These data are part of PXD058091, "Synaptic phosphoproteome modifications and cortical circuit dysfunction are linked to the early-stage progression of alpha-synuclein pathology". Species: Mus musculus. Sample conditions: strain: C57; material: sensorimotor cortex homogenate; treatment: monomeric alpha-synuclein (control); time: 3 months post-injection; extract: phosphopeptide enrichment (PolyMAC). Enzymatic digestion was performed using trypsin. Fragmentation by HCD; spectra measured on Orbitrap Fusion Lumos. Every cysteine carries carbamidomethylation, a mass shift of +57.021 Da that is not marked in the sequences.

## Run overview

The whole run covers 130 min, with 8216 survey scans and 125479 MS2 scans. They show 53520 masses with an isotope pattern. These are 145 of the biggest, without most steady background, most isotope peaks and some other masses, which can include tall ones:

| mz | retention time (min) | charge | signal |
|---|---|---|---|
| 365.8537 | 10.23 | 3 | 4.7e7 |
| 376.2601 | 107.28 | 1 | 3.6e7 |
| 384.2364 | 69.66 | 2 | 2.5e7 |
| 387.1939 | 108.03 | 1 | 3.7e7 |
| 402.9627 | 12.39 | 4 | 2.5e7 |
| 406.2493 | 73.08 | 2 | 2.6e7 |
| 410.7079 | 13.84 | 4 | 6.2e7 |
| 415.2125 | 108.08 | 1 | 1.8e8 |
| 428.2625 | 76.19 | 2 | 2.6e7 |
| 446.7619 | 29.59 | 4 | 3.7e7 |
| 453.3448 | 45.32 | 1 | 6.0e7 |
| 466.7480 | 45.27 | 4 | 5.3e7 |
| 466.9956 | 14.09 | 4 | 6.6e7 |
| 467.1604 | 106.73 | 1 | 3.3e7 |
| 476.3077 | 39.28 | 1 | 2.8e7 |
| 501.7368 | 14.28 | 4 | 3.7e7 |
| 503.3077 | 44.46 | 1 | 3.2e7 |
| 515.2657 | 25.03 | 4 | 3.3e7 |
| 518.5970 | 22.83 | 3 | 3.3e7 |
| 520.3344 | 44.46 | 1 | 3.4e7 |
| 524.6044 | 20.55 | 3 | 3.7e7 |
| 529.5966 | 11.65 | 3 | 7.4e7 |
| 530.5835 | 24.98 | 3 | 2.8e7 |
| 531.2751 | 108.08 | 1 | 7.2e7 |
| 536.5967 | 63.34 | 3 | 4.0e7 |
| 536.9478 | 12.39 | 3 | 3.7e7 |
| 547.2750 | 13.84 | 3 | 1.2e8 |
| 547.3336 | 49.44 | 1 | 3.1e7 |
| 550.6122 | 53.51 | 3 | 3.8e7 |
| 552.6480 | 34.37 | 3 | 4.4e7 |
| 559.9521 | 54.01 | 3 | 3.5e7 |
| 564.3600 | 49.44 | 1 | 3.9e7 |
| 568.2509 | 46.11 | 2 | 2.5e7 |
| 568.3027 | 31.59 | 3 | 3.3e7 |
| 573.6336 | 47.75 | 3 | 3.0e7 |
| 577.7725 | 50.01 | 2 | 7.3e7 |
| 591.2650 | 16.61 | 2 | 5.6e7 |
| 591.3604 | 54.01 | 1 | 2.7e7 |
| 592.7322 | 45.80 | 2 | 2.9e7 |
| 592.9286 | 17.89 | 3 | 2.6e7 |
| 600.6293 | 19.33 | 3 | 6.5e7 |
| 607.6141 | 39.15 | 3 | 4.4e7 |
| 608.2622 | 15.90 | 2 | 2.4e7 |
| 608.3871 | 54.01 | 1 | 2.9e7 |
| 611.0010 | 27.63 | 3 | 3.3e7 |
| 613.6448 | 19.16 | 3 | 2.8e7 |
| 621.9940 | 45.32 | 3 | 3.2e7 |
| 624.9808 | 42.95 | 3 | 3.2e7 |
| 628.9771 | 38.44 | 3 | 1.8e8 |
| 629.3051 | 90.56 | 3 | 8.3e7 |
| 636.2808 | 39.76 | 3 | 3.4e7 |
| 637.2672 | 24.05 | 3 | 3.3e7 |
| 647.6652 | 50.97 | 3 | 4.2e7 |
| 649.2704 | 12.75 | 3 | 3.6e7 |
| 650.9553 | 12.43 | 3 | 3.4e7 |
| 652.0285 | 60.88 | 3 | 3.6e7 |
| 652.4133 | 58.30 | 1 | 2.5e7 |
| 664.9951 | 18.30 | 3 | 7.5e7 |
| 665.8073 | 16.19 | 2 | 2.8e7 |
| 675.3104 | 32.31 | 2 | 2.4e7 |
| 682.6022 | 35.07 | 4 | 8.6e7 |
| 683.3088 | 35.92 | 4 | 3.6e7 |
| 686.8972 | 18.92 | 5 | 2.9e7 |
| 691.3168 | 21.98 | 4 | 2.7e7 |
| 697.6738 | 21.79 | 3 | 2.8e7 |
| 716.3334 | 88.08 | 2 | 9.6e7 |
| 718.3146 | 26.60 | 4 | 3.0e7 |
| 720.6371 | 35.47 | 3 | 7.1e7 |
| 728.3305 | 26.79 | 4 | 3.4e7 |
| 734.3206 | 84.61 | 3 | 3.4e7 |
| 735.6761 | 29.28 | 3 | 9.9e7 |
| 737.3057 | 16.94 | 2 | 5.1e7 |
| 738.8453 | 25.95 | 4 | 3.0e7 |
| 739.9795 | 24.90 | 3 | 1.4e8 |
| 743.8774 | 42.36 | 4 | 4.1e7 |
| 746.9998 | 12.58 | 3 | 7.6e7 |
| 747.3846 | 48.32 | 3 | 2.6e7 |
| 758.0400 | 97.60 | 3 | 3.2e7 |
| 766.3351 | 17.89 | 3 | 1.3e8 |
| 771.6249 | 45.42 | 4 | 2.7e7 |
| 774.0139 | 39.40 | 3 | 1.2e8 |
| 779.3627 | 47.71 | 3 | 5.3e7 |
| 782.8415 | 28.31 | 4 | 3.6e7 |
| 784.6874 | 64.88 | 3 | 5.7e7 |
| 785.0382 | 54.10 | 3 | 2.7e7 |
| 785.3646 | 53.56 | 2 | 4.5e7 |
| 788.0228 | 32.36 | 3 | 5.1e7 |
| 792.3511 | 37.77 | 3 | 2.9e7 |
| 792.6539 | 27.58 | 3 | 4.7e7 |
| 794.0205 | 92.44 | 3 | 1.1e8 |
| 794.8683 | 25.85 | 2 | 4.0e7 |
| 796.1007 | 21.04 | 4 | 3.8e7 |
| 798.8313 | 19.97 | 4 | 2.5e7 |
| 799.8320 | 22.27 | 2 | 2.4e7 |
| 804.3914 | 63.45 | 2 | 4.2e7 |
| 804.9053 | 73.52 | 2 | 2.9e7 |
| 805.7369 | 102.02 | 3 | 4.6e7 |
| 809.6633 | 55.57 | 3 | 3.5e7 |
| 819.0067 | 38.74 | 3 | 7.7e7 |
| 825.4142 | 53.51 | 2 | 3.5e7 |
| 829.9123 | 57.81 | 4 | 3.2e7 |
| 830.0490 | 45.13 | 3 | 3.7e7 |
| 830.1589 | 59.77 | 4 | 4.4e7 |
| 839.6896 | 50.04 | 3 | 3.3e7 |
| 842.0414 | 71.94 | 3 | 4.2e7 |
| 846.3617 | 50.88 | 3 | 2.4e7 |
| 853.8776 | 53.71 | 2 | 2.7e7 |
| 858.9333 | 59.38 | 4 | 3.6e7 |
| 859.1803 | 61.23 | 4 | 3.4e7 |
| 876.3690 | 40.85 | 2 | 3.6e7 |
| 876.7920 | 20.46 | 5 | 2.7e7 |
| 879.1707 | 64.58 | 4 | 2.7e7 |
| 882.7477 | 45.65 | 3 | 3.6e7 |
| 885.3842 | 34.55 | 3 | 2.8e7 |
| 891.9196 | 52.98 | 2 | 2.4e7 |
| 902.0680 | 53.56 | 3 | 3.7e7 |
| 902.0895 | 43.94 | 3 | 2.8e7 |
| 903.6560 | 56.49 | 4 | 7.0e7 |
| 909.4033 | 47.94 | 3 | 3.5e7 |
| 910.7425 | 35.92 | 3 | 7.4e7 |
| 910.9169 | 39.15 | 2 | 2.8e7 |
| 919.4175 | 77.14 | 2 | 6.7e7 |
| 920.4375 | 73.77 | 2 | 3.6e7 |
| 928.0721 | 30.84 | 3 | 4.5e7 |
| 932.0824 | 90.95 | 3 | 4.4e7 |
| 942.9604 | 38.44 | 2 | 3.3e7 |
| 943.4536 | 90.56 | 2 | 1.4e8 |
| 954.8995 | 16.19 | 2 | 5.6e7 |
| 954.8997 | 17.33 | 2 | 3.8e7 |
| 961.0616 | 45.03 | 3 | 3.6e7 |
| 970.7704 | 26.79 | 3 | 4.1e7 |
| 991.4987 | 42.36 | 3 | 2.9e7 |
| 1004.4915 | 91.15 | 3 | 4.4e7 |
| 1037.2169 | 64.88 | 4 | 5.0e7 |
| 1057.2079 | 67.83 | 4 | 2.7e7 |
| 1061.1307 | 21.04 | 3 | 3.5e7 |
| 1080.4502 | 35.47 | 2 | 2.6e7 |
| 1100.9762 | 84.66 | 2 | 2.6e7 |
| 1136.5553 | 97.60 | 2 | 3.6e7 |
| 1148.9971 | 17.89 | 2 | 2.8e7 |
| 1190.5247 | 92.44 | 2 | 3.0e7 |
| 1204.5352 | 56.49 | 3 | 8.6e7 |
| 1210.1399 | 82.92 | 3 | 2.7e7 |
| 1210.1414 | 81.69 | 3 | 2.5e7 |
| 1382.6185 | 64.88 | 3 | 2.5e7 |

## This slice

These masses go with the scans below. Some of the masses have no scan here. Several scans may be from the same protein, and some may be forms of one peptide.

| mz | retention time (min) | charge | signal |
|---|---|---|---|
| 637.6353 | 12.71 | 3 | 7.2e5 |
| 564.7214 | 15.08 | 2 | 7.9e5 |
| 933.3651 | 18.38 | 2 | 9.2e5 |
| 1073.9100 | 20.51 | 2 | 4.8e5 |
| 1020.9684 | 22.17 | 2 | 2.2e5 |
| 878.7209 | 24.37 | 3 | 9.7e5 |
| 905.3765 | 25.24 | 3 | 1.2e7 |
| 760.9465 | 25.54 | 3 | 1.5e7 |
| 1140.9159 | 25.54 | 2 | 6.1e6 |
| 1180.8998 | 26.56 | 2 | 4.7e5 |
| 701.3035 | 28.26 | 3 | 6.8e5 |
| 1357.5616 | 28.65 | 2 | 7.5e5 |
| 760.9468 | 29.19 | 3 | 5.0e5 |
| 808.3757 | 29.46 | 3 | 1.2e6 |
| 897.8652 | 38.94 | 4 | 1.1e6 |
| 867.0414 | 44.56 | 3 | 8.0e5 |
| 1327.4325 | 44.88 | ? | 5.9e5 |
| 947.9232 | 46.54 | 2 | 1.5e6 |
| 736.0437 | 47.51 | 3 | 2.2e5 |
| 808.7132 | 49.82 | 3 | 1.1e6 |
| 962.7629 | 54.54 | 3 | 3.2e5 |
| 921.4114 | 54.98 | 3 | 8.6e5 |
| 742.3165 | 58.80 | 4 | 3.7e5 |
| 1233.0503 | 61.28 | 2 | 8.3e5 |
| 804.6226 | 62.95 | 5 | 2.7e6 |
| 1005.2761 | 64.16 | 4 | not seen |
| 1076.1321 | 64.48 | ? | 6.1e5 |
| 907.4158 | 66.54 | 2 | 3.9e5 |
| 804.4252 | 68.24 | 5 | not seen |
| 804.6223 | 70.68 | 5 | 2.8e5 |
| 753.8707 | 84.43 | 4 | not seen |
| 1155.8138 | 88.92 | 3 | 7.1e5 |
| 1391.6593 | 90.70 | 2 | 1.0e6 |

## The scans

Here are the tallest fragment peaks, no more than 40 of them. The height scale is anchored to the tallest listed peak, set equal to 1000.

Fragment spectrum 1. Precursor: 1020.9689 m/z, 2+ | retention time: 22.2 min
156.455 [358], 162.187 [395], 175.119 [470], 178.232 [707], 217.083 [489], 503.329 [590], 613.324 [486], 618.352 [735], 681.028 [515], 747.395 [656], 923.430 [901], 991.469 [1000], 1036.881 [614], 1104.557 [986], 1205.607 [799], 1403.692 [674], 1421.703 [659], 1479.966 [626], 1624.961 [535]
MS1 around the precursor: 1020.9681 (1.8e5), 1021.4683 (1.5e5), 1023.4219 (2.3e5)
Fragment annotation: y(1)+ (175.119), y(4)+ (503.329), y(5)+ (618.352), y(6)+ (747.395), y(8)+ (991.469), y(9)+ (1104.557), y(10)+ (1205.607), b(2)+ (217.083), y(12)-NH3+ (1403.692)
Possible peptides:
  ESSESTNTTIEDEDTKVR	90%
Protein: Calcium/calmodulin-dependent protein kinase type II subunit alpha (Camk2a, P11798)

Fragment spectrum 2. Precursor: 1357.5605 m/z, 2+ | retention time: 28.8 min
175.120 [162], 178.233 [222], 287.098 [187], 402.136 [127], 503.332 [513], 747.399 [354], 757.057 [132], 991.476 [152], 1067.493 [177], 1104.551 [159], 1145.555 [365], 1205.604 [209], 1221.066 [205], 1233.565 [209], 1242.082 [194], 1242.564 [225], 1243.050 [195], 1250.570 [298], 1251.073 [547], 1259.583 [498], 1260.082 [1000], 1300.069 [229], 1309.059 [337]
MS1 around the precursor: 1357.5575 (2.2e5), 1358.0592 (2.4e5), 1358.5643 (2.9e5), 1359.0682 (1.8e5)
Fragment annotation: y(1)+ (175.120), y(4)+ (503.332), y(6)+ (747.399), y(8)+ (991.476), y(9)+ (1104.551), y(10)+ (1205.604), b(3)+ (287.098)
Possible peptides:
  NDGVKES(ph)SES(ph)TNTTIEDEDTKVR	15%
  NDGVKESS(ph)ES(ph)TNTTIEDEDTKVR	15%
  NDGVKES(ph)S(ph)ESTNTTIEDEDTKVR	15%
  NDGVKESSES(ph)T(ph)NTTIEDEDTKVR	10%
Protein: Calcium/calmodulin-dependent protein kinase type II subunit alpha (Camk2a, P11798), if the peptide is right

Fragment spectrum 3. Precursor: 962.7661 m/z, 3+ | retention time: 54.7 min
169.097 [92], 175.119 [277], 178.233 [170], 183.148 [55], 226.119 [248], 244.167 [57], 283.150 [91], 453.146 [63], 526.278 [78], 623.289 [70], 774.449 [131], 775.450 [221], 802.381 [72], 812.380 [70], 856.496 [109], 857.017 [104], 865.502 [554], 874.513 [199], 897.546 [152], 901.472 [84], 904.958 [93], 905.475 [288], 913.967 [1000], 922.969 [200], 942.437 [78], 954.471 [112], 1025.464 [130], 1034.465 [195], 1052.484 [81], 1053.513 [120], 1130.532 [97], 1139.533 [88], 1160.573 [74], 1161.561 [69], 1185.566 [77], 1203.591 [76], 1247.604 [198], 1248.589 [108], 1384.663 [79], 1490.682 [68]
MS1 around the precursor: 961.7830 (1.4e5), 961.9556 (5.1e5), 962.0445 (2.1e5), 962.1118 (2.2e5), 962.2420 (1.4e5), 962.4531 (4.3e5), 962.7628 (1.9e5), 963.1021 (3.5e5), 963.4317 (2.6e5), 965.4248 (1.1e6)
Fragment annotation: y(1)+ (175.119), y(4)+ (526.278), y(6)+ (802.381), y(10)+ (1160.573), y(11)+ (1247.604), y(12)+ (1384.663), b(2)+ (169.097), y(14)-H2O++ (812.380)
Possible peptides:
  APQS(ph)GAPLPSSGNEQHSSASIFEHVDR selected as M+1	25%
  APQSGAPLPS(ph)SGNEQHSSASIFEHVDR selected as M+1	25%
  APQSGAPLPSS(ph)GNEQHSSASIFEHVDR selected as M+1	20%
  APQS(ph)GAPLPSSGN(deam)EQHSSASIFEHVDR	10%
Protein: UPF0606 protein KIAA1549 (Kiaa1549, Q68FD9)

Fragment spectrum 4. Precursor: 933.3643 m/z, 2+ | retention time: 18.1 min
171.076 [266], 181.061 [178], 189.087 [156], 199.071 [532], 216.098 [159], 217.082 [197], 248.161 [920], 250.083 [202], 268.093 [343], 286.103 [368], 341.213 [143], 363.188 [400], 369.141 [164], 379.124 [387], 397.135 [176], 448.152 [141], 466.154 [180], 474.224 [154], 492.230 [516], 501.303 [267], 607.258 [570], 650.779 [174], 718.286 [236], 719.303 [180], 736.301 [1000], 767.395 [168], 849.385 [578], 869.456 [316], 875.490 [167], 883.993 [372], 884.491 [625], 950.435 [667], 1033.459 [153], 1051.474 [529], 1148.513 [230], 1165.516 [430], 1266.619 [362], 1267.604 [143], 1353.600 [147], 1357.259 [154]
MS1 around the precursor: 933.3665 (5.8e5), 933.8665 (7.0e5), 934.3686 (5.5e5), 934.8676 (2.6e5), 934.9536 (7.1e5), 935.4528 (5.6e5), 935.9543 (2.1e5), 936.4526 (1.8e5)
Fragment annotation: y(2)+ (248.161), y(3)+ (363.188), y(4)+ (492.230), y(5)+ (607.258), y(6)+ (736.301), y(7)+ (849.385), y(8)+ (950.435), y(9)+ (1051.474), y(10)+ (1165.516), y(12)+ (1353.600), b(2)+ (217.082), y(4)-H2O+ (474.224), y(6)-H2O+ (718.286), b(2)-H2O+ (199.071), b(3)-H3PO4+ (286.103), a(2)+ (189.087), internal TN (216.098)
Possible peptides:
  ESS(ph)ESTNTTIEDEDTK	75%
  ES(ph)SESTNTTIEDEDTK	15%
Protein: Calcium/calmodulin-dependent protein kinase type II subunit alpha (Camk2a, P11798)

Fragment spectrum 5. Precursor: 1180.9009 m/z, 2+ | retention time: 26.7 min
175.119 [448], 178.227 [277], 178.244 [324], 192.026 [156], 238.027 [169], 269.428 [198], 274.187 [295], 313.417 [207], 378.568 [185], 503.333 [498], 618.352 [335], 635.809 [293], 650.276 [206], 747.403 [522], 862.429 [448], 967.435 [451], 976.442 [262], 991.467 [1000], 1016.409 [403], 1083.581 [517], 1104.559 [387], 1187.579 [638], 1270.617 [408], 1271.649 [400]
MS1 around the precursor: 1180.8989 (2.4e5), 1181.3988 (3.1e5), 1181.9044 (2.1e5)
Fragment annotation: y(1)+ (175.119), y(2)+ (274.187), y(4)+ (503.333), y(5)+ (618.352), y(6)+ (747.403), y(7)+ (862.429), y(8)+ (991.467), y(9)+ (1104.559), y(10)-H3PO4+ (1187.579)
Possible peptides:
  ES(ph)S(ph)ES(ph)TNTT(ph)IEDEDTKVR	20%
  ES(ph)S(ph)EST(ph)NTT(ph)IEDEDTKVR	15%
  ES(ph)SES(ph)T(ph)NTT(ph)IEDEDTKVR	15%
  ESS(ph)ES(ph)T(ph)NTT(ph)IEDEDTKVR	15%
Protein: Calcium/calmodulin-dependent protein kinase type II subunit alpha (Camk2a, P11798), if the peptide is right

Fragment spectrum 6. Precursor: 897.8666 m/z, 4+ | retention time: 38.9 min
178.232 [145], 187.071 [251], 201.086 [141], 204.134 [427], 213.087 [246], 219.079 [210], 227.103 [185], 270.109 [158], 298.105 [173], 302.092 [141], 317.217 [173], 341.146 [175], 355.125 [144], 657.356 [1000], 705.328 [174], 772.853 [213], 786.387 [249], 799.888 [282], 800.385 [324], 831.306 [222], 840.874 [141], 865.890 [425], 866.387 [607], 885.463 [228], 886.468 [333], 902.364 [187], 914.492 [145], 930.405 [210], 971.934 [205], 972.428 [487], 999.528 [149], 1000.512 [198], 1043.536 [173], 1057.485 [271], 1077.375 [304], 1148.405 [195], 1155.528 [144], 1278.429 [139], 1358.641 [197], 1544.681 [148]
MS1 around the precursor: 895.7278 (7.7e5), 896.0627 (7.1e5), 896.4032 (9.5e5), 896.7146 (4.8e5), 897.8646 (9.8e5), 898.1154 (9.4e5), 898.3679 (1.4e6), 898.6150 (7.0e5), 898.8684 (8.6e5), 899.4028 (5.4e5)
Fragment annotation: y(2)+ (204.134), y(3)+ (317.217), y(6)+ (657.356), y(7)+ (786.387), y(8)+ (914.492), y(9)+ (1043.536), y(12)+ (1358.641), y(14)+ (1544.681), y(14)++ (772.853), y(16)++ (865.890), y(17)++ (930.405), b(10)+ (1077.375), b(11)+ (1148.405), y(18)-H2O++ (971.934), y(18)-NH3++ (972.428), y(20)-NH3++ (1057.485), a(2)+ (219.079), internal DA (187.071), internal AE (201.086), internal EP (227.103), internal PEN (341.146), y(16)++ isotope (866.387)
Possible peptides:
  DMKGGQDDDDAET(ph)GLTEGEGEGEEEKEPENLGK	45%
  DMKGGQDDDDAETGLT(ph)EGEGEGEEEKEPENLGK	40%
Protein: Synaptotagmin-2 (Syt2, P46097)

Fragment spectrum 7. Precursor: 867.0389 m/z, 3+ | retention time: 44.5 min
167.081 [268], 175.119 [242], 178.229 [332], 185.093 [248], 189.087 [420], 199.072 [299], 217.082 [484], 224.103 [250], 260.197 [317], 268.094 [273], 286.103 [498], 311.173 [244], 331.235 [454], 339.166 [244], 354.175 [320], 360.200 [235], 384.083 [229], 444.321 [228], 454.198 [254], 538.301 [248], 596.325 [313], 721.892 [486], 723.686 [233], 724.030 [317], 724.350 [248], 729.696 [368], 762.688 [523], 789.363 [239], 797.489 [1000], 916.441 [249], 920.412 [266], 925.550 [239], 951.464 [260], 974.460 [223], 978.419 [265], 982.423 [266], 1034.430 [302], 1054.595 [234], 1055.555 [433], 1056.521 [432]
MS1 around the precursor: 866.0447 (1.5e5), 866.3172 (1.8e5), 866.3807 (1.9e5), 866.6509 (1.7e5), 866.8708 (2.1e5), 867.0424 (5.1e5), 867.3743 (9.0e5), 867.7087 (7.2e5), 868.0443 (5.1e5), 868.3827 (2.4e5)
Fragment annotation: y(2)+ (260.197), y(3)+ (331.235), y(4)+ (444.321), y(7)+ (797.489), y(8)+ (925.550), y(9)+ (1054.595), y(10)++ (596.325), y(16)++ (916.441), b(2)+ (217.082), b(3)+ (384.083), b(2)-H2O+ (199.072), b(3)-H3PO4+ (286.103), a(2)+ (189.087), internal QPQ (354.175), internal PQQIA (538.301)
Possible peptides:
  SES(ph)PTADSDASS(ph)LHEQPQQIAIK	35%
  SES(ph)PTADSDAS(ph)SLHEQPQQIAIK	25%
  SES(ph)PTADS(ph)DASSLHEQPQQIAIK	15%
Protein: Microfibrillar-associated protein 3-like (Mfap3l, Q9D3X9), if the peptide is right

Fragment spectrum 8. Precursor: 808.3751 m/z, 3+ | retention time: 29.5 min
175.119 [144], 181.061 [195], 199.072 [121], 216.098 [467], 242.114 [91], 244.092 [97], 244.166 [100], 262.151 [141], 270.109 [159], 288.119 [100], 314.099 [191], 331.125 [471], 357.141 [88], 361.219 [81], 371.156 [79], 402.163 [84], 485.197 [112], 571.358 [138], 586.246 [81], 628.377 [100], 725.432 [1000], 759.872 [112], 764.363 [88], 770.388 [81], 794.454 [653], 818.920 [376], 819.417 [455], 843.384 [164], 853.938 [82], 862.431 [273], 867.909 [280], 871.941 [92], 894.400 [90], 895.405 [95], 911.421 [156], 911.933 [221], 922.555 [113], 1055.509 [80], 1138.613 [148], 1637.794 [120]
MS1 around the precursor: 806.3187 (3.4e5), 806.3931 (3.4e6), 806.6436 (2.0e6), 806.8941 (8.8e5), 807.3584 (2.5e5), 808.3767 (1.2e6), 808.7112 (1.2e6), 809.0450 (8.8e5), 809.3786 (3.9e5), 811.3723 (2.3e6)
Fragment annotation: y(1)+ (175.119), y(2)+ (262.151), y(3)+ (361.219), y(5)+ (571.358), y(6)+ (628.377), y(7)+ (725.432), y(16)++ (867.909), y(17)++ (911.421), b(2)+ (216.098), b(3)+ (331.125), b(4)+ (402.163), b(9)+ (843.384), y(8)-H3PO4+ (794.454), y(9)-H3PO4+ (922.555), y(11)-H3PO4+ (1138.613), y(15)-H3PO4++ (770.388), y(16)-H3PO4++ (818.920), y(17)-H3PO4++ (862.431), b(2)-NH3+ (199.072), b(3)-NH3+ (314.099), b(5)-H2O+ (485.197), internal SPG (242.114), internal QD (244.092), internal DAT-H2O (270.109), internal DAT (288.119), internal PGSE (371.156), internal PGSEQS (586.246), y(16)-H3PO4++ isotope (819.417)
Possible peptides:
  SQDATVSPGSEQSEKS(ph)PGPIVSR	99%
Protein: Zinc finger C3HC-type protein 1 (Zc3hc1, Q80YV2)

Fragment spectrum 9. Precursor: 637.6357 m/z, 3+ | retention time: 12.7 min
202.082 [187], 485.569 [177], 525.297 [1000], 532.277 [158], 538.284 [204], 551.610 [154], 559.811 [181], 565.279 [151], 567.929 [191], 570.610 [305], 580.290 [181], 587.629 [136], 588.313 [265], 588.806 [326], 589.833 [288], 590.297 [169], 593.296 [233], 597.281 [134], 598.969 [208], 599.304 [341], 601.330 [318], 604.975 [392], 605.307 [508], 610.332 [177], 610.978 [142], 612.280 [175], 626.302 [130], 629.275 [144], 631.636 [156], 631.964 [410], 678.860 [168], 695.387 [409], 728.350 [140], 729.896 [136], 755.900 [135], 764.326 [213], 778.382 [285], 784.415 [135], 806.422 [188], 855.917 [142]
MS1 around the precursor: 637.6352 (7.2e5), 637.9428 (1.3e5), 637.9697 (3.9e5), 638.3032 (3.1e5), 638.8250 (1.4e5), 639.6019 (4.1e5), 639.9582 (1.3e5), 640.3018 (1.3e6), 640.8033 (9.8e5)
Fragment annotation: y(6)+ (695.387), y(9)++ (525.297), y(13)++ (778.382), y(15)+++ (570.610), b(2)+ (202.082), y(10)-H3PO4++ (559.811), y(11)-H3PO4++ (610.332), y(12)-H3PO4++ (678.860), y(15)-H3PO4++ (806.422), b(8)-H3PO4+ (764.326), prec-H3PO4+++ (604.975), prec-H2O+++ (631.636), prec-NH3+++ (631.964), prec-H3PO4+++ isotope (605.307)
Possible peptides:
  SNGPTHTS(ph)PTRPTPQPR	85%
Protein: Palmdelphin (Palmd, Q9JHU2)

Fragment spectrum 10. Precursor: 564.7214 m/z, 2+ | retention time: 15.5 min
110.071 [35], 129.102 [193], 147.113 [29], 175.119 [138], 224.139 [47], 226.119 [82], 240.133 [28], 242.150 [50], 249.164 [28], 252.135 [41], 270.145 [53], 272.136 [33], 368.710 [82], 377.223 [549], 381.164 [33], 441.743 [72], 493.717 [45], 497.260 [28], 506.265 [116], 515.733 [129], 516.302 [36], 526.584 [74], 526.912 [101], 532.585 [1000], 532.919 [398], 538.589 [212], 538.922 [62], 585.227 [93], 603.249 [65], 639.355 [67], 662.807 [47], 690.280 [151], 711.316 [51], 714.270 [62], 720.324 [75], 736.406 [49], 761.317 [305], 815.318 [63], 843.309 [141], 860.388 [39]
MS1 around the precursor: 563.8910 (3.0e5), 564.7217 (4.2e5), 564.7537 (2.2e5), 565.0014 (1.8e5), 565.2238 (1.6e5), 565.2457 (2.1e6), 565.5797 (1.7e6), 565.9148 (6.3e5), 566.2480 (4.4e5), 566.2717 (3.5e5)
Fragment annotation: y(1)+ (175.119), y(4)+ (603.249), y(5)+ (690.280), y(6)+ (761.317), y(6)++ (381.164), y(7)+ (860.388), b(3)-H3PO4+ (270.145), prec-H3PO4++ (515.733), imm(H) (110.071)
Possible peptides:
  S(ph)TVASCMHR	80%
  ST(ph)VASCMHR	20%
Protein: Calcium/calmodulin-dependent protein kinase type II subunit alpha (Camk2a, P11798)

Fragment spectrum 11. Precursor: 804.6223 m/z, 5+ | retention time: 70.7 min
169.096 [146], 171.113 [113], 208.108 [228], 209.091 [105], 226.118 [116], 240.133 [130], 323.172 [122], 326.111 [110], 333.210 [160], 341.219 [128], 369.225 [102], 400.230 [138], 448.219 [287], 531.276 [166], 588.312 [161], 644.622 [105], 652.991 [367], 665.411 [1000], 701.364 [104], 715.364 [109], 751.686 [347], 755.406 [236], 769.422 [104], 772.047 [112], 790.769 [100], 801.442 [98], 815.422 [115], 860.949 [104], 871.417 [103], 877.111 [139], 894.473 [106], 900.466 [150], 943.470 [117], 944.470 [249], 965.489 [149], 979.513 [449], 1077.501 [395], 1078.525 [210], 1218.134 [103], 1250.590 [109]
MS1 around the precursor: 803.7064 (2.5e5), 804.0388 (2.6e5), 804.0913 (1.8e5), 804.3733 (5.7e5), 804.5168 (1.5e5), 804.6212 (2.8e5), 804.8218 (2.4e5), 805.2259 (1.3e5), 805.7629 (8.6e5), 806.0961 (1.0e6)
Fragment annotation: y(3)+ (369.225), y(6)+ (665.411), y(6)++ (333.210), b(2)+ (226.118), b(3)+ (323.172), b(2)-H2O+ (208.108), b(2)-NH3+ (209.091), b(5)-NH3+ (448.219), internal PAA (240.133)
Possible peptides:
  QPPAALIKPASS(ph)PPSQSASPVKPPSPGT(ph)PALHVPAKPPR selected as M+1	10%
  QPPAALIKPASS(ph)PPSQSASPVKPPS(ph)PGTPALHVPAKPPR selected as M+1	10%
  QPPAALIKPASSPPSQSAS(ph)PVKPPSPGT(ph)PALHVPAKPPR selected as M+1	5%
  QPPAALIKPASS(ph)PPSQSAS(ph)PVKPPSPGTPALHVPAKPPR selected as M+1	5%
Protein: Caskin-1 (Caskin1, Q6P9K8), if the peptide is right

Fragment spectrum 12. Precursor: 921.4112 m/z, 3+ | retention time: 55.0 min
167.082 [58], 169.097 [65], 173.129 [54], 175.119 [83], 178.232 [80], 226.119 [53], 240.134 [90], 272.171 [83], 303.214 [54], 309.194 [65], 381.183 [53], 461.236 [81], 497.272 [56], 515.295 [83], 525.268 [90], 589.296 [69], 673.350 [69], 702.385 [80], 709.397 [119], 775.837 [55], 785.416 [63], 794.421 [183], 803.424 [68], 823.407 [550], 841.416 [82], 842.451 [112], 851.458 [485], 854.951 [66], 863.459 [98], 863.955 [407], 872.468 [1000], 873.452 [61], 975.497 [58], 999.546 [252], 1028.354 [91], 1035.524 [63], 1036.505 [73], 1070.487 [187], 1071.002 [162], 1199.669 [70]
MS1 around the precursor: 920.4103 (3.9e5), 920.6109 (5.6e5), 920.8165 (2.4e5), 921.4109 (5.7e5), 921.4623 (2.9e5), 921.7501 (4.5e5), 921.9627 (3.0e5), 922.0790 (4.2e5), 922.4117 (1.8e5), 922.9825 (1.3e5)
Fragment annotation: y(4)+ (461.236), y(5)+ (589.296), y(6)+ (702.385), y(9)+ (999.546), y(11)+ (1199.669), y(18)++ (1070.487), b(6)-H3PO4+ (525.268)
Possible peptides:
  STAS(ph)PVPCEEQCHSLPTVLQGQEK	45%
  S(ph)TASPVPCEEQCHSLPTVLQGQEK	40%
  ST(ph)ASPVPCEEQCHSLPTVLQGQEK	5%
Protein: Junction-mediating and -regulatory protein (Jmy, Q9QXM1)

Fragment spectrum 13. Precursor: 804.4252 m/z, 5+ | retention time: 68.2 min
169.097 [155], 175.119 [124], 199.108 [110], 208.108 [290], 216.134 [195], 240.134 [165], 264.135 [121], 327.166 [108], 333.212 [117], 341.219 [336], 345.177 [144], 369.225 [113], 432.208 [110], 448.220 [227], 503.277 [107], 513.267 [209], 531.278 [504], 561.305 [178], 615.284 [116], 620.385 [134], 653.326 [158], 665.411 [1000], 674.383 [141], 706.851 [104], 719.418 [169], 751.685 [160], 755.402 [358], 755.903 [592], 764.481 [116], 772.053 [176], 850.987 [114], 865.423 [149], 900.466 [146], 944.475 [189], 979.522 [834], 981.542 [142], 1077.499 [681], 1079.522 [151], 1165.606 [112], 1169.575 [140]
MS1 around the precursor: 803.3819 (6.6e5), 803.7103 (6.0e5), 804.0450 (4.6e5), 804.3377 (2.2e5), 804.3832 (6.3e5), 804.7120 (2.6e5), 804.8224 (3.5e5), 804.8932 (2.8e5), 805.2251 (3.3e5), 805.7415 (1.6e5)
Fragment annotation: y(1)+ (175.119), y(3)+ (369.225), y(6)+ (665.411), y(6)++ (333.212), y(7)+ (764.481), y(14)++ (719.418), y(17)-H3PO4++ (850.987), b(2)-H2O+ (208.108), b(5)-NH3+ (448.220), b(6)-NH3+ (561.305), b(7)-NH3+ (674.383), internal PAA (240.134), internal GTPA (327.166)
Possible peptides:
  QPPAALIKPASS(ph)PPSQSASPVKPPS(ph)PGTPALHVPAKPPR	20%
  QPPAALIKPASSPPSQSAS(ph)PVKPPS(ph)PGTPALHVPAKPPR	15%
  QPPAALIKPAS(ph)SPPSQSASPVKPPS(ph)PGTPALHVPAKPPR	5%
Protein: Caskin-1 (Caskin1, Q6P9K8), if the peptide is right

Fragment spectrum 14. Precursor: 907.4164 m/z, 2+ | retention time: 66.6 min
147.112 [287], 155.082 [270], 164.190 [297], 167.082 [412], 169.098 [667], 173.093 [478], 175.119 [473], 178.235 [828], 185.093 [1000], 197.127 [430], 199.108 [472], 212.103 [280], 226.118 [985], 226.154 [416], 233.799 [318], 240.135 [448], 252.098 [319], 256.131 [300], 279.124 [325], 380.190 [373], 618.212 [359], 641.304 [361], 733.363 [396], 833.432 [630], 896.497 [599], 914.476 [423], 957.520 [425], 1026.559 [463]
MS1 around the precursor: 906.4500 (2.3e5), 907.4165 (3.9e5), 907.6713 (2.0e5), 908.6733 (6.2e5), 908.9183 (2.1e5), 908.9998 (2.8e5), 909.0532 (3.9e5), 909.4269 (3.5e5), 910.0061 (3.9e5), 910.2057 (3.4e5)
Fragment annotation: nothing assigned
Possible peptides: unassigned

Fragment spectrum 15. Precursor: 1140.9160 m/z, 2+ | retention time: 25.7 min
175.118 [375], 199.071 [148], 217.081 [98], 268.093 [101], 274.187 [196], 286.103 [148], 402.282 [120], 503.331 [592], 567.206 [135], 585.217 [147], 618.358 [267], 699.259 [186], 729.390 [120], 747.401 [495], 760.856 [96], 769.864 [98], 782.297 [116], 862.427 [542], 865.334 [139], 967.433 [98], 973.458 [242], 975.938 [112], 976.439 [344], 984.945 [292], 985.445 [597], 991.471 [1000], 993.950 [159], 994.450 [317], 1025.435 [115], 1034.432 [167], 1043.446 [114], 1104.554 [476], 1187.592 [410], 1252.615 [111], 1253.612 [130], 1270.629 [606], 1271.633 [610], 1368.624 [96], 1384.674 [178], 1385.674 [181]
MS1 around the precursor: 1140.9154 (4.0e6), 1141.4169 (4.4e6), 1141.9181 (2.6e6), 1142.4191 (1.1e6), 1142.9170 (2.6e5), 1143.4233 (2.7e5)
Fragment annotation: y(1)+ (175.118), y(2)+ (274.187), y(3)+ (402.282), y(4)+ (503.331), y(5)+ (618.358), y(6)+ (747.401), y(7)+ (862.427), y(8)+ (991.471), y(9)+ (1104.554), b(2)+ (217.081), y(6)-H2O+ (729.390), y(8)-H2O+ (973.458), y(10)-H3PO4+ (1187.592), b(2)-H2O+ (199.071), b(3)-H3PO4+ (286.103)
Possible peptides:
  ESS(ph)ES(ph)TNTT(ph)IEDEDTKVR	30%
  ESS(ph)EST(ph)NTT(ph)IEDEDTKVR	20%
  ESSES(ph)T(ph)NTT(ph)IEDEDTKVR	15%
  ESS(ph)ESTNT(ph)T(ph)IEDEDTKVR	5%
Protein: Calcium/calmodulin-dependent protein kinase type II subunit alpha (Camk2a, P11798), if the peptide is right

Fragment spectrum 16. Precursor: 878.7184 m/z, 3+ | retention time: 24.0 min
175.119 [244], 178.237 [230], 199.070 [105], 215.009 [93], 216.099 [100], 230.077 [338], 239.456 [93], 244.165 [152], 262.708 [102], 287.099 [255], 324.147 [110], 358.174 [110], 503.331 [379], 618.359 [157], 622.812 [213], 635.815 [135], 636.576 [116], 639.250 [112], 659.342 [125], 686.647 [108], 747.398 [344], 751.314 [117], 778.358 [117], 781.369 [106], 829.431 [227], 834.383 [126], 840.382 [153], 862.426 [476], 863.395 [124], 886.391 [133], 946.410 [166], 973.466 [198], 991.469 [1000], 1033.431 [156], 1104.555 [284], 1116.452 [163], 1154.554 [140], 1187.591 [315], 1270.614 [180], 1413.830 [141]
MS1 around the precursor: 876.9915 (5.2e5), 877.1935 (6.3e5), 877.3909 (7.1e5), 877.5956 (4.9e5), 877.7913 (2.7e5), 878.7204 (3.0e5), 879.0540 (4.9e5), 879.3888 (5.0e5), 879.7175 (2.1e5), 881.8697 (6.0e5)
Fragment annotation: y(1)+ (175.119), y(4)+ (503.331), y(5)+ (618.359), y(6)+ (747.398), y(7)+ (862.426), y(8)+ (991.469), y(9)+ (1104.555), b(2)+ (230.077), b(3)+ (287.099), b(9)+ (946.410), y(8)-H2O+ (973.466), y(10)-H3PO4+ (1187.591), internal TN (216.099)
Possible peptides:
  NDGVKESSESTNTT(ph)IEDEDTKVR	30%
  NDGVKESSES(ph)TNTTIEDEDTKVR	25%
  NDGVKESSEST(ph)NTTIEDEDTKVR	20%
  NDGVKESSESTNT(ph)TIEDEDTKVR	15%
Protein: Calcium/calmodulin-dependent protein kinase type II subunit alpha (Camk2a, P11798)

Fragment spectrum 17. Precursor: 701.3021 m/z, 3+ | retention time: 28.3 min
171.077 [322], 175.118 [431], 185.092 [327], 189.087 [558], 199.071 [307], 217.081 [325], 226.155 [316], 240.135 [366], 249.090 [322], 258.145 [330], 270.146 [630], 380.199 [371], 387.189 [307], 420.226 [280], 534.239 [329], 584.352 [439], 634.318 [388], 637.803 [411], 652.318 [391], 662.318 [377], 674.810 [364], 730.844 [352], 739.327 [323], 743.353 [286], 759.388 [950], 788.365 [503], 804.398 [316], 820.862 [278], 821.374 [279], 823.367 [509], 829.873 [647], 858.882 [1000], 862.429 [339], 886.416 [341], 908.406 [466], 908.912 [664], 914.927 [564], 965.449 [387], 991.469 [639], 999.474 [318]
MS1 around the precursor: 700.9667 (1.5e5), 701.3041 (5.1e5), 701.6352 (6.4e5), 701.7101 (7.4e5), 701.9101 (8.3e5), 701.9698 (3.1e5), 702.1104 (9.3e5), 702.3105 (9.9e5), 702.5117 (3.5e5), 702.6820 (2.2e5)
Fragment annotation: y(3)+ (420.226), y(5)+ (634.318), b(2)+ (189.087), y(13)-H3PO4++ (823.367), y(14)-H3PO4++ (858.882), y(15)-H3PO4++ (908.406), b(2)-H2O+ (171.077), b(3)-H2O+ (270.146), y(15)-H3PO4++ isotope (908.912)
Possible peptides:
  STVAS(ph)CMHRQETVDCLK	70%
  STVASCMHRQET(ph)VDCLK	15%
Protein: Calcium/calmodulin-dependent protein kinase type II subunit alpha (Camk2a, P11798)

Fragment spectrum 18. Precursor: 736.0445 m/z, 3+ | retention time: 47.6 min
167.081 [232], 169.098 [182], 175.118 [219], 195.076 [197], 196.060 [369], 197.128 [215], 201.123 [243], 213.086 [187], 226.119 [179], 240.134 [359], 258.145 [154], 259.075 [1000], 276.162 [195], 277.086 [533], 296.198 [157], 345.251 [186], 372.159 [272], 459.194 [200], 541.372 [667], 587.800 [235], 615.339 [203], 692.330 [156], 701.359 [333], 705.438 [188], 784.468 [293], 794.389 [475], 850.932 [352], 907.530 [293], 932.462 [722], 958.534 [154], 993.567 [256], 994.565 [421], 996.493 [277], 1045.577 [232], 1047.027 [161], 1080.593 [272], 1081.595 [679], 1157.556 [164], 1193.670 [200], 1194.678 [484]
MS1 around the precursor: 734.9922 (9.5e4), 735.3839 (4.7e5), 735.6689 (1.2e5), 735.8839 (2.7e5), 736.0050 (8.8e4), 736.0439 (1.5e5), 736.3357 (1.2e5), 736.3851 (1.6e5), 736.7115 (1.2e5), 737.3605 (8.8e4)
Fragment annotation: y(1)+ (175.118), y(10)++ (587.800), y(13)++ (701.359), y(15)++ (794.389), y(16)++ (850.932), y(17)++ (932.462), y(18)++ (996.493), y(19)++ (1047.027), y(10)-NH3+ (1157.556), b(2)-H2O+ (197.128)
Possible peptides:
  ITQYLDAGGIPRTAQSEETR	90%
Protein: Calcium/calmodulin-dependent protein kinase type II subunit alpha (Camk2a, P11798)
Likely co-fragmented peptide: EM(ox)LSSTTYPVVVK, charge 2, m/z 735.38; its peaks: b(2)+ (277.086), y(3)+ (345.251), y(5)+ (541.372), y(9)+ (993.567), y(10)+ (1080.593), y(11)+ (1193.670)

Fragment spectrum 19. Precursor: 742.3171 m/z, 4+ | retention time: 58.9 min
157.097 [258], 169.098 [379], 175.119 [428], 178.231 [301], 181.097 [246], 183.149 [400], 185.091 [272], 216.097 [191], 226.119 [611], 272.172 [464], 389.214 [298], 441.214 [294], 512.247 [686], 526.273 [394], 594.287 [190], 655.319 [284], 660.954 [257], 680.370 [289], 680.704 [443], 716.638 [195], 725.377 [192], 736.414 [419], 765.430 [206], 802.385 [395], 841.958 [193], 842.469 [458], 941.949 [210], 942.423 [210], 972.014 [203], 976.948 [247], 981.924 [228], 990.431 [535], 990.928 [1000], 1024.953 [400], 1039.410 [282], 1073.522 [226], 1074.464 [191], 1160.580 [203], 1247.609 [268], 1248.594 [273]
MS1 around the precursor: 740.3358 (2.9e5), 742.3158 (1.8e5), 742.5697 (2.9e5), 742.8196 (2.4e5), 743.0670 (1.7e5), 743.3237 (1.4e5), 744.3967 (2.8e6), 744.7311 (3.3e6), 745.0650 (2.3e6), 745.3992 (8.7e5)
Fragment annotation: y(1)+ (175.119), y(3)+ (389.214), y(4)+ (526.273), y(5)+ (655.319), y(6)+ (802.385), y(9)+ (1073.522), y(10)+ (1160.580), y(11)+ (1247.609), y(17)+++ (660.954), b(2)+ (169.098), b(5)+ (441.214), b(6)+ (512.247), internal SGA (216.097), internal GAP (226.119)
Possible peptides:
  APQSGAPLPS(ph)S(ph)GN(deam)EQHSSASIFEHVDR	40%
  APQSGAPLPS(ph)S(ph)GNEQHSSASIFEHVDR selected as M+1	30%
  APQSGAPLPS(ph)S(ph)GNEQ(deam)HSSASIFEHVDR	10%
Protein: UPF0606 protein KIAA1549 (Kiaa1549, Q68FD9), if the peptide is right

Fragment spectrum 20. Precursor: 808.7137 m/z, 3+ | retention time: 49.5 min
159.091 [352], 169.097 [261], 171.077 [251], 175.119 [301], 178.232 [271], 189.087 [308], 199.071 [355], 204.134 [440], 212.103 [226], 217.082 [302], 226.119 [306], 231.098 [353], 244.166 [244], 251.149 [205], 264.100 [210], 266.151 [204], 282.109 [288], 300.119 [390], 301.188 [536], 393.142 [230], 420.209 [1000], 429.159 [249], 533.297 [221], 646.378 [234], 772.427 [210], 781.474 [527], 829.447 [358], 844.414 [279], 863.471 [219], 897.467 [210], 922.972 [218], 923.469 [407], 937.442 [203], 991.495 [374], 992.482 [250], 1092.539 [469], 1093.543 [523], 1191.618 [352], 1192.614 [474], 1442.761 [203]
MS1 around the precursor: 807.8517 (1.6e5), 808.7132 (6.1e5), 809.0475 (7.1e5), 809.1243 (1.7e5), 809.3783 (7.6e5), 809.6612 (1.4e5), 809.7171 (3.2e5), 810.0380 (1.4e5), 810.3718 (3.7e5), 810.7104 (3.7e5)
Fragment annotation: y(2)+ (204.134), y(4)+ (420.209), y(5)+ (533.297), y(6)+ (646.378), y(9)+ (991.495), y(10)+ (1092.539), y(11)+ (1191.618), b(2)+ (217.082), y(17)-NH3++ (937.442), b(2)-H2O+ (199.071), b(3)-H2O+ (300.119), b(4)-H2O+ (429.159), a(2)+ (189.087), y(10)+ isotope (1093.543), y(11)+ isotope (1192.614)
Possible peptides:
  ESTESS(ph)PGKHLVTSEELISEGK	65%
  ESTES(ph)SPGKHLVTSEELISEGK	15%
  EST(ph)ESSPGKHLVTSEELISEGK	10%
Protein: ADP-sugar pyrophosphatase (Nudt5, Q9JKX6)

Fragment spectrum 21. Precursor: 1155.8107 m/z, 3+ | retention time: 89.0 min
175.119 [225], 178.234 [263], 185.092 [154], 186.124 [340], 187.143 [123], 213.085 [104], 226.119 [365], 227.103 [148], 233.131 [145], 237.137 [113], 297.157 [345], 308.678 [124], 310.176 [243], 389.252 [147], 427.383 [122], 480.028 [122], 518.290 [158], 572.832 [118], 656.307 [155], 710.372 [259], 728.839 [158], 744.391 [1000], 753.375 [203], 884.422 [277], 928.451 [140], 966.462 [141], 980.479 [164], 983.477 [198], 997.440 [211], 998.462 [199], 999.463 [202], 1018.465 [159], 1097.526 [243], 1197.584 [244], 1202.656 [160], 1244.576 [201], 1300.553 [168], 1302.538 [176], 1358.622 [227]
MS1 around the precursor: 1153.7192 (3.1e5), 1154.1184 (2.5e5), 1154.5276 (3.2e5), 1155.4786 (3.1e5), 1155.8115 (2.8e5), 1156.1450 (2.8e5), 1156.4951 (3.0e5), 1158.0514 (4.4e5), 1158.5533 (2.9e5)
Fragment annotation: y(1)+ (175.119), y(3)+ (389.252), y(4)+ (518.290), y(6)+ (744.391), b(6)+ (656.307), b(8)+ (884.422), b(9)+ (983.477), b(10)+ (1097.526), b(11)+ (1244.576), b(12)+ (1358.622), y(3)-H2O++ (186.124), y(8)-H3PO4+ (928.451), b(9)-NH3+ (966.462), internal DP-CO (185.092), internal DP (213.085), internal PQ (226.119), internal PE (227.103), internal PQA (297.157)
Possible peptides:
  MPLQGELDVNFNPQAAGGETS(ph)DSS(ph)DPEETLR selected as M+1	25%
  MPLQGELDVNFNPQAAGGETSDS(ph)S(ph)DPEETLR selected as M+1	20%
  MPLQGELDVNFNPQAAGGETS(ph)DS(ph)SDPEETLR selected as M+1	15%
  MPLQGELDVNFNPQAAGGET(ph)SDSS(ph)DPEETLR selected as M+1	10%
Protein: Rab effector MyRIP (Myrip, Q8K3I4), if the peptide is right

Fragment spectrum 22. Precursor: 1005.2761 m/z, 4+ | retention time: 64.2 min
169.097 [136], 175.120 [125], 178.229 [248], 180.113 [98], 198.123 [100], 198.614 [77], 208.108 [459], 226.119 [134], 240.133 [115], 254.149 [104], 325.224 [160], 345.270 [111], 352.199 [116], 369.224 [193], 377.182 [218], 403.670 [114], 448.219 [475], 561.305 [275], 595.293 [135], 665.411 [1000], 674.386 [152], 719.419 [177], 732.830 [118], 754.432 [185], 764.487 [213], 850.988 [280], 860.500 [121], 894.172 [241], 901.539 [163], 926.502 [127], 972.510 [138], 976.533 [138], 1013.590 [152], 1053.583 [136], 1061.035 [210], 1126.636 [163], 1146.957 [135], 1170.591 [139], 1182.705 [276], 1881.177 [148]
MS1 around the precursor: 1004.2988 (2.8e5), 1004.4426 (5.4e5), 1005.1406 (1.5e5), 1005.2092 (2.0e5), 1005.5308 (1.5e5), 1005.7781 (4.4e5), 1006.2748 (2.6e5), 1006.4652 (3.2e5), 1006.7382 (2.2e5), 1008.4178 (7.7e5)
Fragment annotation: y(1)+ (175.120), y(3)+ (369.224), y(6)+ (665.411), y(7)+ (764.487), y(8)+ (901.539), y(11)+ (1182.705), y(14)++ (719.419), y(27)+++ (926.502), b(2)+ (226.119), y(3)-NH3+ (352.199), y(17)-H3PO4++ (850.988), y(20)-NH3++ (1053.583), b(2)-H2O+ (208.108), b(4)-NH3+ (377.182), b(5)-NH3+ (448.219), b(6)-NH3+ (561.305), b(7)-NH3+ (674.386), a(2)+ (198.123), internal PA (169.097), internal PAA (240.133), internal PVK (325.224)
Possible peptides:
  QPPAALIKPASS(ph)PPSQSASPVKPPS(ph)PGTPALHVPAKPPR	35%
  QPPAALIKPASSPPSQSAS(ph)PVKPPS(ph)PGTPALHVPAKPPR	25%
  QPPAALIKPAS(ph)SPPSQSASPVKPPS(ph)PGTPALHVPAKPPR	10%
  QPPAALIKPASSPPSQS(ph)ASPVKPPS(ph)PGTPALHVPAKPPR	5%
Protein: Caskin-1 (Caskin1, Q6P9K8), if the peptide is right

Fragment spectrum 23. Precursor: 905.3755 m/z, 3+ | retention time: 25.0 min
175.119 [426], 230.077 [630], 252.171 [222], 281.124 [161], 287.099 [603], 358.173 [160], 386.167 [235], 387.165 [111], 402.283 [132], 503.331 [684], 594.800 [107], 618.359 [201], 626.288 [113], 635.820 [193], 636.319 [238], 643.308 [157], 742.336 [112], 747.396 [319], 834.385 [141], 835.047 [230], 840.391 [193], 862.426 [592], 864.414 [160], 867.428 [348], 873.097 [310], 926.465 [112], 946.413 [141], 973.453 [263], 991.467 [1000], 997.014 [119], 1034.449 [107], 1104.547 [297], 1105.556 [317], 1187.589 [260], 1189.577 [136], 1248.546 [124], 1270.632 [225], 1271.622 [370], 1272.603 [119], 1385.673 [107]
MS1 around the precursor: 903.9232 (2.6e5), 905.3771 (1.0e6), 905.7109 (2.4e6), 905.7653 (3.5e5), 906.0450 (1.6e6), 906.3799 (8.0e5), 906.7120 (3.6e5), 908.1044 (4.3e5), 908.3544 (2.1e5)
Fragment annotation: y(1)+ (175.119), y(3)+ (402.283), y(4)+ (503.331), y(4)++ (252.171), y(5)+ (618.359), y(6)+ (747.396), y(7)+ (862.426), y(8)+ (991.467), y(9)+ (1104.547), b(2)+ (230.077), b(3)+ (287.099), b(4)+ (386.167), b(6)+ (643.308), b(9)+ (946.413), y(8)-H2O+ (973.453), y(10)-H3PO4+ (1187.589), a(4)+ (358.173), y(9)+ isotope (1105.556)
Possible peptides:
  NDGVKESSES(ph)TNTT(ph)IEDEDTKVR	30%
  NDGVKESSEST(ph)NTT(ph)IEDEDTKVR	20%
  NDGVKESSESTNT(ph)T(ph)IEDEDTKVR	10%
  NDGVKESSES(ph)TNT(ph)TIEDEDTKVR	10%
Protein: Calcium/calmodulin-dependent protein kinase type II subunit alpha (Camk2a, P11798), if the peptide is right

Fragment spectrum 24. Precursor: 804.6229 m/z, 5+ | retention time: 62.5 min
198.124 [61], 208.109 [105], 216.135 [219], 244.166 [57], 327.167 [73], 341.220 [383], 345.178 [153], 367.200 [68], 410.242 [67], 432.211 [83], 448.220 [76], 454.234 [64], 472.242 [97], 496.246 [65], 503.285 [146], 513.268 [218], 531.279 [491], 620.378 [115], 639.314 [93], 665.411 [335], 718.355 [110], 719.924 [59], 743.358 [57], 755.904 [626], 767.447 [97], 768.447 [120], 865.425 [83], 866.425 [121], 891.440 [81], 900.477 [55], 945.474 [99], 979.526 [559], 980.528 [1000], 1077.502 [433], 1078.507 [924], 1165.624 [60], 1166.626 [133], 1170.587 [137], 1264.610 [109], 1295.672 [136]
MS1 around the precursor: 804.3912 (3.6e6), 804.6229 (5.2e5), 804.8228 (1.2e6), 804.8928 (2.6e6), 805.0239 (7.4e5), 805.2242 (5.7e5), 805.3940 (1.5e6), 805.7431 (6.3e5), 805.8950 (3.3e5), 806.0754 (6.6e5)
Fragment annotation: y(6)+ (665.411), b(2)-H2O+ (208.109), b(5)-NH3+ (448.220), a(2)+ (198.124)
Possible peptides:
  QPPAALIKPASS(ph)PPSQSASPVKPPSPGT(ph)PALHVPAKPPR selected as M+1	10%
  QPPAALIKPASS(ph)PPSQSAS(ph)PVKPPSPGTPALHVPAKPPR selected as M+1	5%
  QPPAALIKPASS(ph)PPSQSASPVKPPS(ph)PGTPALHVPAKPPR selected as M+1	5%
  QPPAALIKPASSPPSQSAS(ph)PVKPPSPGT(ph)PALHVPAKPPR selected as M+1	5%
Protein: Caskin-1 (Caskin1, Q6P9K8), if the peptide is right

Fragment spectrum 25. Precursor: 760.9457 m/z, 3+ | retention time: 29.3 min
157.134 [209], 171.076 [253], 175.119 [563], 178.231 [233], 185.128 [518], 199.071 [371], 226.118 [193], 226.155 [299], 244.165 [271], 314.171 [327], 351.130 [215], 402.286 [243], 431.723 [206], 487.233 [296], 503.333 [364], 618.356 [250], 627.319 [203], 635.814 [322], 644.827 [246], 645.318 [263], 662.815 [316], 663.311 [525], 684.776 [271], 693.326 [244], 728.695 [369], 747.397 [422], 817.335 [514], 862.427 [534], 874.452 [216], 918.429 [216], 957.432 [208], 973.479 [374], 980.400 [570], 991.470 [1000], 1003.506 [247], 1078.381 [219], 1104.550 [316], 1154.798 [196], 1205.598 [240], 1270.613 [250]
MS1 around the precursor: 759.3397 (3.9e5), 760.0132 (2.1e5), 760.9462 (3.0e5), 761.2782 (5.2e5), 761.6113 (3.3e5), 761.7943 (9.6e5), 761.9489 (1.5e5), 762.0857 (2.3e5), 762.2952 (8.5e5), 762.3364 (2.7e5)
Fragment annotation: y(1)+ (175.119), y(3)+ (402.286), y(4)+ (503.333), y(5)+ (618.356), y(6)+ (747.397), y(7)+ (862.427), y(7)++ (431.723), y(8)+ (991.470), y(9)+ (1104.550), y(10)+ (1205.598), y(8)-H2O++ (487.233), y(11)-H3PO4++ (644.827), b(2)-H3PO4+ (199.071)
Possible peptides:
  ES(ph)SES(ph)TNT(ph)TIEDEDTKVR	20%
  ES(ph)SES(ph)T(ph)NTTIEDEDTKVR	15%
  ES(ph)S(ph)ES(ph)TNTTIEDEDTKVR	10%
  ESSES(ph)T(ph)NT(ph)TIEDEDTKVR	10%
Protein: Calcium/calmodulin-dependent protein kinase type II subunit alpha (Camk2a, P11798), if the peptide is right

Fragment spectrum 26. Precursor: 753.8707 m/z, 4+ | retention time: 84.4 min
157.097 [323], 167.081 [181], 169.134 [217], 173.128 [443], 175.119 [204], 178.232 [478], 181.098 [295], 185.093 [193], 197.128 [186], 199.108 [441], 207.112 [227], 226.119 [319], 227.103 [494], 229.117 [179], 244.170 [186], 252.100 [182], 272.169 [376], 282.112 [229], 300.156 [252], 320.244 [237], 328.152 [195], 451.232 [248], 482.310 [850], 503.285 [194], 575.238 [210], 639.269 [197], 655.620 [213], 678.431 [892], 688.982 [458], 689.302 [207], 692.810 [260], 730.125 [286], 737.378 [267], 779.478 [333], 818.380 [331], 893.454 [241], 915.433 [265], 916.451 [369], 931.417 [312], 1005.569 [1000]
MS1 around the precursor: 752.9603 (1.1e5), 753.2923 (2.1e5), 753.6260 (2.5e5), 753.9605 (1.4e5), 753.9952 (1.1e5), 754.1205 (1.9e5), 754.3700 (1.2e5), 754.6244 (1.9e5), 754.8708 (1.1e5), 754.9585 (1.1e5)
Fragment annotation: y(1)+ (175.119), y(2)+ (272.169), y(4)+ (482.310), y(6)+ (678.431), y(7)+ (779.478), y(9)+ (1005.569), y(9)++ (503.285), b(3)+ (300.156), b(13)-H3PO4++ (692.810), internal PET (328.152)
Possible peptides:
  DAIQKQAS(ph)EDSNDLTPTLPETPVPLPR	40%
  DAIQKQASEDS(ph)NDLTPTLPETPVPLPR	25%
  DAIQKQASEDSNDLT(ph)PTLPETPVPLPR	20%
Protein: Arf-GAP with SH3 domain, ANK repeat and PH domain-containing protein 1 (Asap1, Q9QWY8)

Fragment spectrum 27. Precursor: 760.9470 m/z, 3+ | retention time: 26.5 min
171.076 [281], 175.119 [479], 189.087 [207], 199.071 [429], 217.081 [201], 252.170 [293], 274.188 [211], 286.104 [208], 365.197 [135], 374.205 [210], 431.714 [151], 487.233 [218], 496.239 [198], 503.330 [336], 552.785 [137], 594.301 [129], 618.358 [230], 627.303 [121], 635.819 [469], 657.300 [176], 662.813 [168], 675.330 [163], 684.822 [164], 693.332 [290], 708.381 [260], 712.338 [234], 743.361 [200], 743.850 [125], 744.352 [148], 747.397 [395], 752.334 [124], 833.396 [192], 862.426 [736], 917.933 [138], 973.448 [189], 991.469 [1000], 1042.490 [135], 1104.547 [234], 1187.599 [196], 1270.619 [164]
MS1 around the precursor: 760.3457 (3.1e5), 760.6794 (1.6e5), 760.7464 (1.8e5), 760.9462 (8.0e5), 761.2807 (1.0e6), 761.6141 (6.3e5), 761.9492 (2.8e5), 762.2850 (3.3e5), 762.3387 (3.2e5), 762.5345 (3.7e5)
Fragment annotation: y(1)+ (175.119), y(2)+ (274.188), y(4)+ (503.330), y(4)++ (252.170), y(5)+ (618.358), y(6)+ (747.397), y(6)++ (374.205), y(7)+ (862.426), y(7)++ (431.714), y(8)+ (991.469), y(8)++ (496.239), y(9)+ (1104.547), y(9)++ (552.785), b(2)+ (217.081), y(6)-H2O++ (365.197), y(8)-H2O+ (973.448), y(8)-H2O++ (487.233), y(10)-H3PO4+ (1187.599), y(10)-H3PO4++ (594.301), b(2)-H2O+ (199.071), b(3)-H2O+ (286.104), a(2)+ (189.087)
Possible peptides:
  ESSES(ph)T(ph)NTT(ph)IEDEDTKVR	25%
  ESS(ph)ES(ph)TNTT(ph)IEDEDTKVR	15%
  ES(ph)SES(ph)TNTT(ph)IEDEDTKVR	10%
  ESS(ph)EST(ph)NTT(ph)IEDEDTKVR	10%
Protein: Calcium/calmodulin-dependent protein kinase type II subunit alpha (Camk2a, P11798), if the peptide is right

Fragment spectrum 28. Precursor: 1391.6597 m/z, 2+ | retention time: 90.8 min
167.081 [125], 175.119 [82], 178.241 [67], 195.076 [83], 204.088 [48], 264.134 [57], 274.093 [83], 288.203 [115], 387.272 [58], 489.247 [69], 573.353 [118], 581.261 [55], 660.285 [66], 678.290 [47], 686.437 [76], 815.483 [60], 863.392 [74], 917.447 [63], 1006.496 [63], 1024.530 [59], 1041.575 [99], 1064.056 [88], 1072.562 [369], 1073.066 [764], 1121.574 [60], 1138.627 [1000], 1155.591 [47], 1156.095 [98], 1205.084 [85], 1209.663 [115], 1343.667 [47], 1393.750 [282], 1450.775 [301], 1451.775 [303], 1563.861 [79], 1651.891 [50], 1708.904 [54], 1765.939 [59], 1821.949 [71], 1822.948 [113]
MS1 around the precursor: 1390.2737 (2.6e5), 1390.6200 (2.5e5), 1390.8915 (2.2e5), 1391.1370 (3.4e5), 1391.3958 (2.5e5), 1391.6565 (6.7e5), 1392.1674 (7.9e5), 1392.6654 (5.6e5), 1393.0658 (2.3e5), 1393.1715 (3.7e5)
Fragment annotation: y(1)+ (175.119), y(2)+ (288.203), y(3)+ (387.272), y(4)+ (573.353), y(5)+ (686.437), y(6)+ (815.483), y(8)+ (1041.575), y(9)+ (1138.627), y(10)+ (1209.663), y(12)+ (1393.750), y(13)+ (1450.775), y(14)+ (1563.861), y(18)+ (1821.949), y(21)++ (1072.562), y(21)-NH3++ (1064.056), y(23)-H3PO4++ (1155.591), b(9)-H3PO4+ (863.392), y(21)++ isotope (1073.066), y(23)-H3PO4++ isotope (1156.095), y(13)+ isotope (1451.775), y(18)+ isotope (1822.948)
Possible peptides:
  TGSEPS(ph)PPQGGGSLGPSAPPEEIWVLR	70%
  TGS(ph)EPSPPQGGGSLGPSAPPEEIWVLR	15%
  T(ph)GSEPSPPQGGGSLGPSAPPEEIWVLR	10%
Protein: Caskin-1 (Caskin1, Q6P9K8)

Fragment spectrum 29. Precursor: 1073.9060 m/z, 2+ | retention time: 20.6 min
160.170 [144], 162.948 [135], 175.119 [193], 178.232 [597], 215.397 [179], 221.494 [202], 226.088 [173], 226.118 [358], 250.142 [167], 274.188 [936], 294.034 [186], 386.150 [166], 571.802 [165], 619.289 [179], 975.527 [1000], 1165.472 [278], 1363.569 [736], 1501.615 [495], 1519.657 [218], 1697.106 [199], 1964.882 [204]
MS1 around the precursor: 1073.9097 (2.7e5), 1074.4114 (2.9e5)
Fragment annotation: y(1)+ (175.119), y(2)+ (274.188), y(9)+ (1165.472), y(11)+ (1363.569), y(13)-H3PO4+ (1519.657), internal PQC (386.150)
Possible peptides:
  SGPQCSS(ph)PTCQEETEDVR	70%
  SGPQCS(ph)SPTCQEETEDVR	15%
Protein: Palmdelphin (Palmd, Q9JHU2)

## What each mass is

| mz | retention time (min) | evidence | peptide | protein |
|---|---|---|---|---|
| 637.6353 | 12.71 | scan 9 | SNGPTHTS(ph)PTRPTPQPR | Palmd |
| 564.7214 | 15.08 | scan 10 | S(ph)TVASCMHR (site uncertain) | Camk2a |
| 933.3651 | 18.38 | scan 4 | ESS(ph)ESTNTTIEDEDTK (site uncertain) | Camk2a |
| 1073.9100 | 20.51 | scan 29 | SGPQCSS(ph)PTCQEETEDVR (site uncertain) | Palmd |
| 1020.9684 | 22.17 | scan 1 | ESSESTNTTIEDEDTKVR | Camk2a |
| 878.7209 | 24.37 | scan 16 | NDGVKESSESTNTT(ph)IEDEDTKVR (site uncertain) | Camk2a |
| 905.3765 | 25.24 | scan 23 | NDGVKESSES(ph)TNTT(ph)IEDEDTKVR (only a guess) | Camk2a, if the peptide is right |
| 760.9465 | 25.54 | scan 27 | ESSES(ph)T(ph)NTT(ph)IEDEDTKVR (only a guess) | Camk2a, if the peptide is right |
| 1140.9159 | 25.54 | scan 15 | ESS(ph)ES(ph)TNTT(ph)IEDEDTKVR (only a guess) | Camk2a, if the peptide is right |
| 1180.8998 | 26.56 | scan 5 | ES(ph)S(ph)ES(ph)TNTT(ph)IEDEDTKVR (only a guess) | Camk2a, if the peptide is right |
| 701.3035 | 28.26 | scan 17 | STVAS(ph)CMHRQETVDCLK (site uncertain) | Camk2a |
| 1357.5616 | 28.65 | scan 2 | NDGVKES(ph)SES(ph)TNTTIEDEDTKVR (only a guess) | Camk2a, if the peptide is right |
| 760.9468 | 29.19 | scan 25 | ES(ph)SES(ph)TNT(ph)TIEDEDTKVR (only a guess) | Camk2a, if the peptide is right |
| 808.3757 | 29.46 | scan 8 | SQDATVSPGSEQSEKS(ph)PGPIVSR | Zc3hc1 |
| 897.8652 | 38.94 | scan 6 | DMKGGQDDDDAET(ph)GLTEGEGEGEEEKEPENLGK (site uncertain) | Syt2 |
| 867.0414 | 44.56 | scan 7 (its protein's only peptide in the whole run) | SES(ph)PTADSDASS(ph)LHEQPQQIAIK (only a guess) | Mfap3l, if the peptide is right (rests on one peptide) |
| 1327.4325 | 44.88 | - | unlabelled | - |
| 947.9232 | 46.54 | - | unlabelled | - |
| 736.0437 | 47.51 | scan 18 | ITQYLDAGGIPRTAQSEETR | Camk2a |
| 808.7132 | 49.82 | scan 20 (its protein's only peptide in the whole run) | ESTESS(ph)PGKHLVTSEELISEGK (site uncertain) | Nudt5 (rests on one peptide) |
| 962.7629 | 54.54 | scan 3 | APQS(ph)GAPLPSSGNEQHSSASIFEHVDR selected as M+1 (modification uncertain) | Kiaa1549 |
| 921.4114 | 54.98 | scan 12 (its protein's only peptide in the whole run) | STAS(ph)PVPCEEQCHSLPTVLQGQEK (site uncertain) | Jmy (rests on one peptide) |
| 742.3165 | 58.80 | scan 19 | APQSGAPLPS(ph)S(ph)GN(deam)EQHSSASIFEHVDR (only a guess) | Kiaa1549, if the peptide is right |
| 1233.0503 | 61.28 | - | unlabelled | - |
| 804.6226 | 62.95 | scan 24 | QPPAALIKPASS(ph)PPSQSASPVKPPSPGT(ph)PALHVPAKPPR selected as M+1 (only a guess) | Caskin1, if the peptide is right |
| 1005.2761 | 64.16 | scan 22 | QPPAALIKPASS(ph)PPSQSASPVKPPS(ph)PGTPALHVPAKPPR (only a guess) | Caskin1, if the peptide is right |
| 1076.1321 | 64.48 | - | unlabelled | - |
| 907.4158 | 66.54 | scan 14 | unlabelled | - |
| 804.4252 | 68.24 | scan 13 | QPPAALIKPASS(ph)PPSQSASPVKPPS(ph)PGTPALHVPAKPPR (only a guess) | Caskin1, if the peptide is right |
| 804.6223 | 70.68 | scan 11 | QPPAALIKPASS(ph)PPSQSASPVKPPSPGT(ph)PALHVPAKPPR selected as M+1 (only a guess) | Caskin1, if the peptide is right |
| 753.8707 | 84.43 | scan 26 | DAIQKQAS(ph)EDSNDLTPTLPETPVPLPR (site uncertain) | Asap1 |
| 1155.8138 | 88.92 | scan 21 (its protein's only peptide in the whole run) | MPLQGELDVNFNPQAAGGETS(ph)DSS(ph)DPEETLR selected as M+1 (only a guess) | Myrip, if the peptide is right (rests on one peptide) |
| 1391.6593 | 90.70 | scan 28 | TGSEPS(ph)PPQGGGSLGPSAPPEEIWVLR (site uncertain) | Caskin1 |

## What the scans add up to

- Scans 1, 4, 10, 16, 17 and 18: 6 peptides of Calcium/calmodulin-dependent protein kinase type II subunit alpha (Camk2a, P11798). These scans cover residues 275-291, 324-346 and 434-453 of its 478 residues. Scans 2, 5, 15, 23, 25 and 27 may belong here too.
- Scans 9 and 29: 2 peptides of Palmdelphin (Palmd, Q9JHU2). These scans cover residues 314-330 and 379-396 of its 551 residues.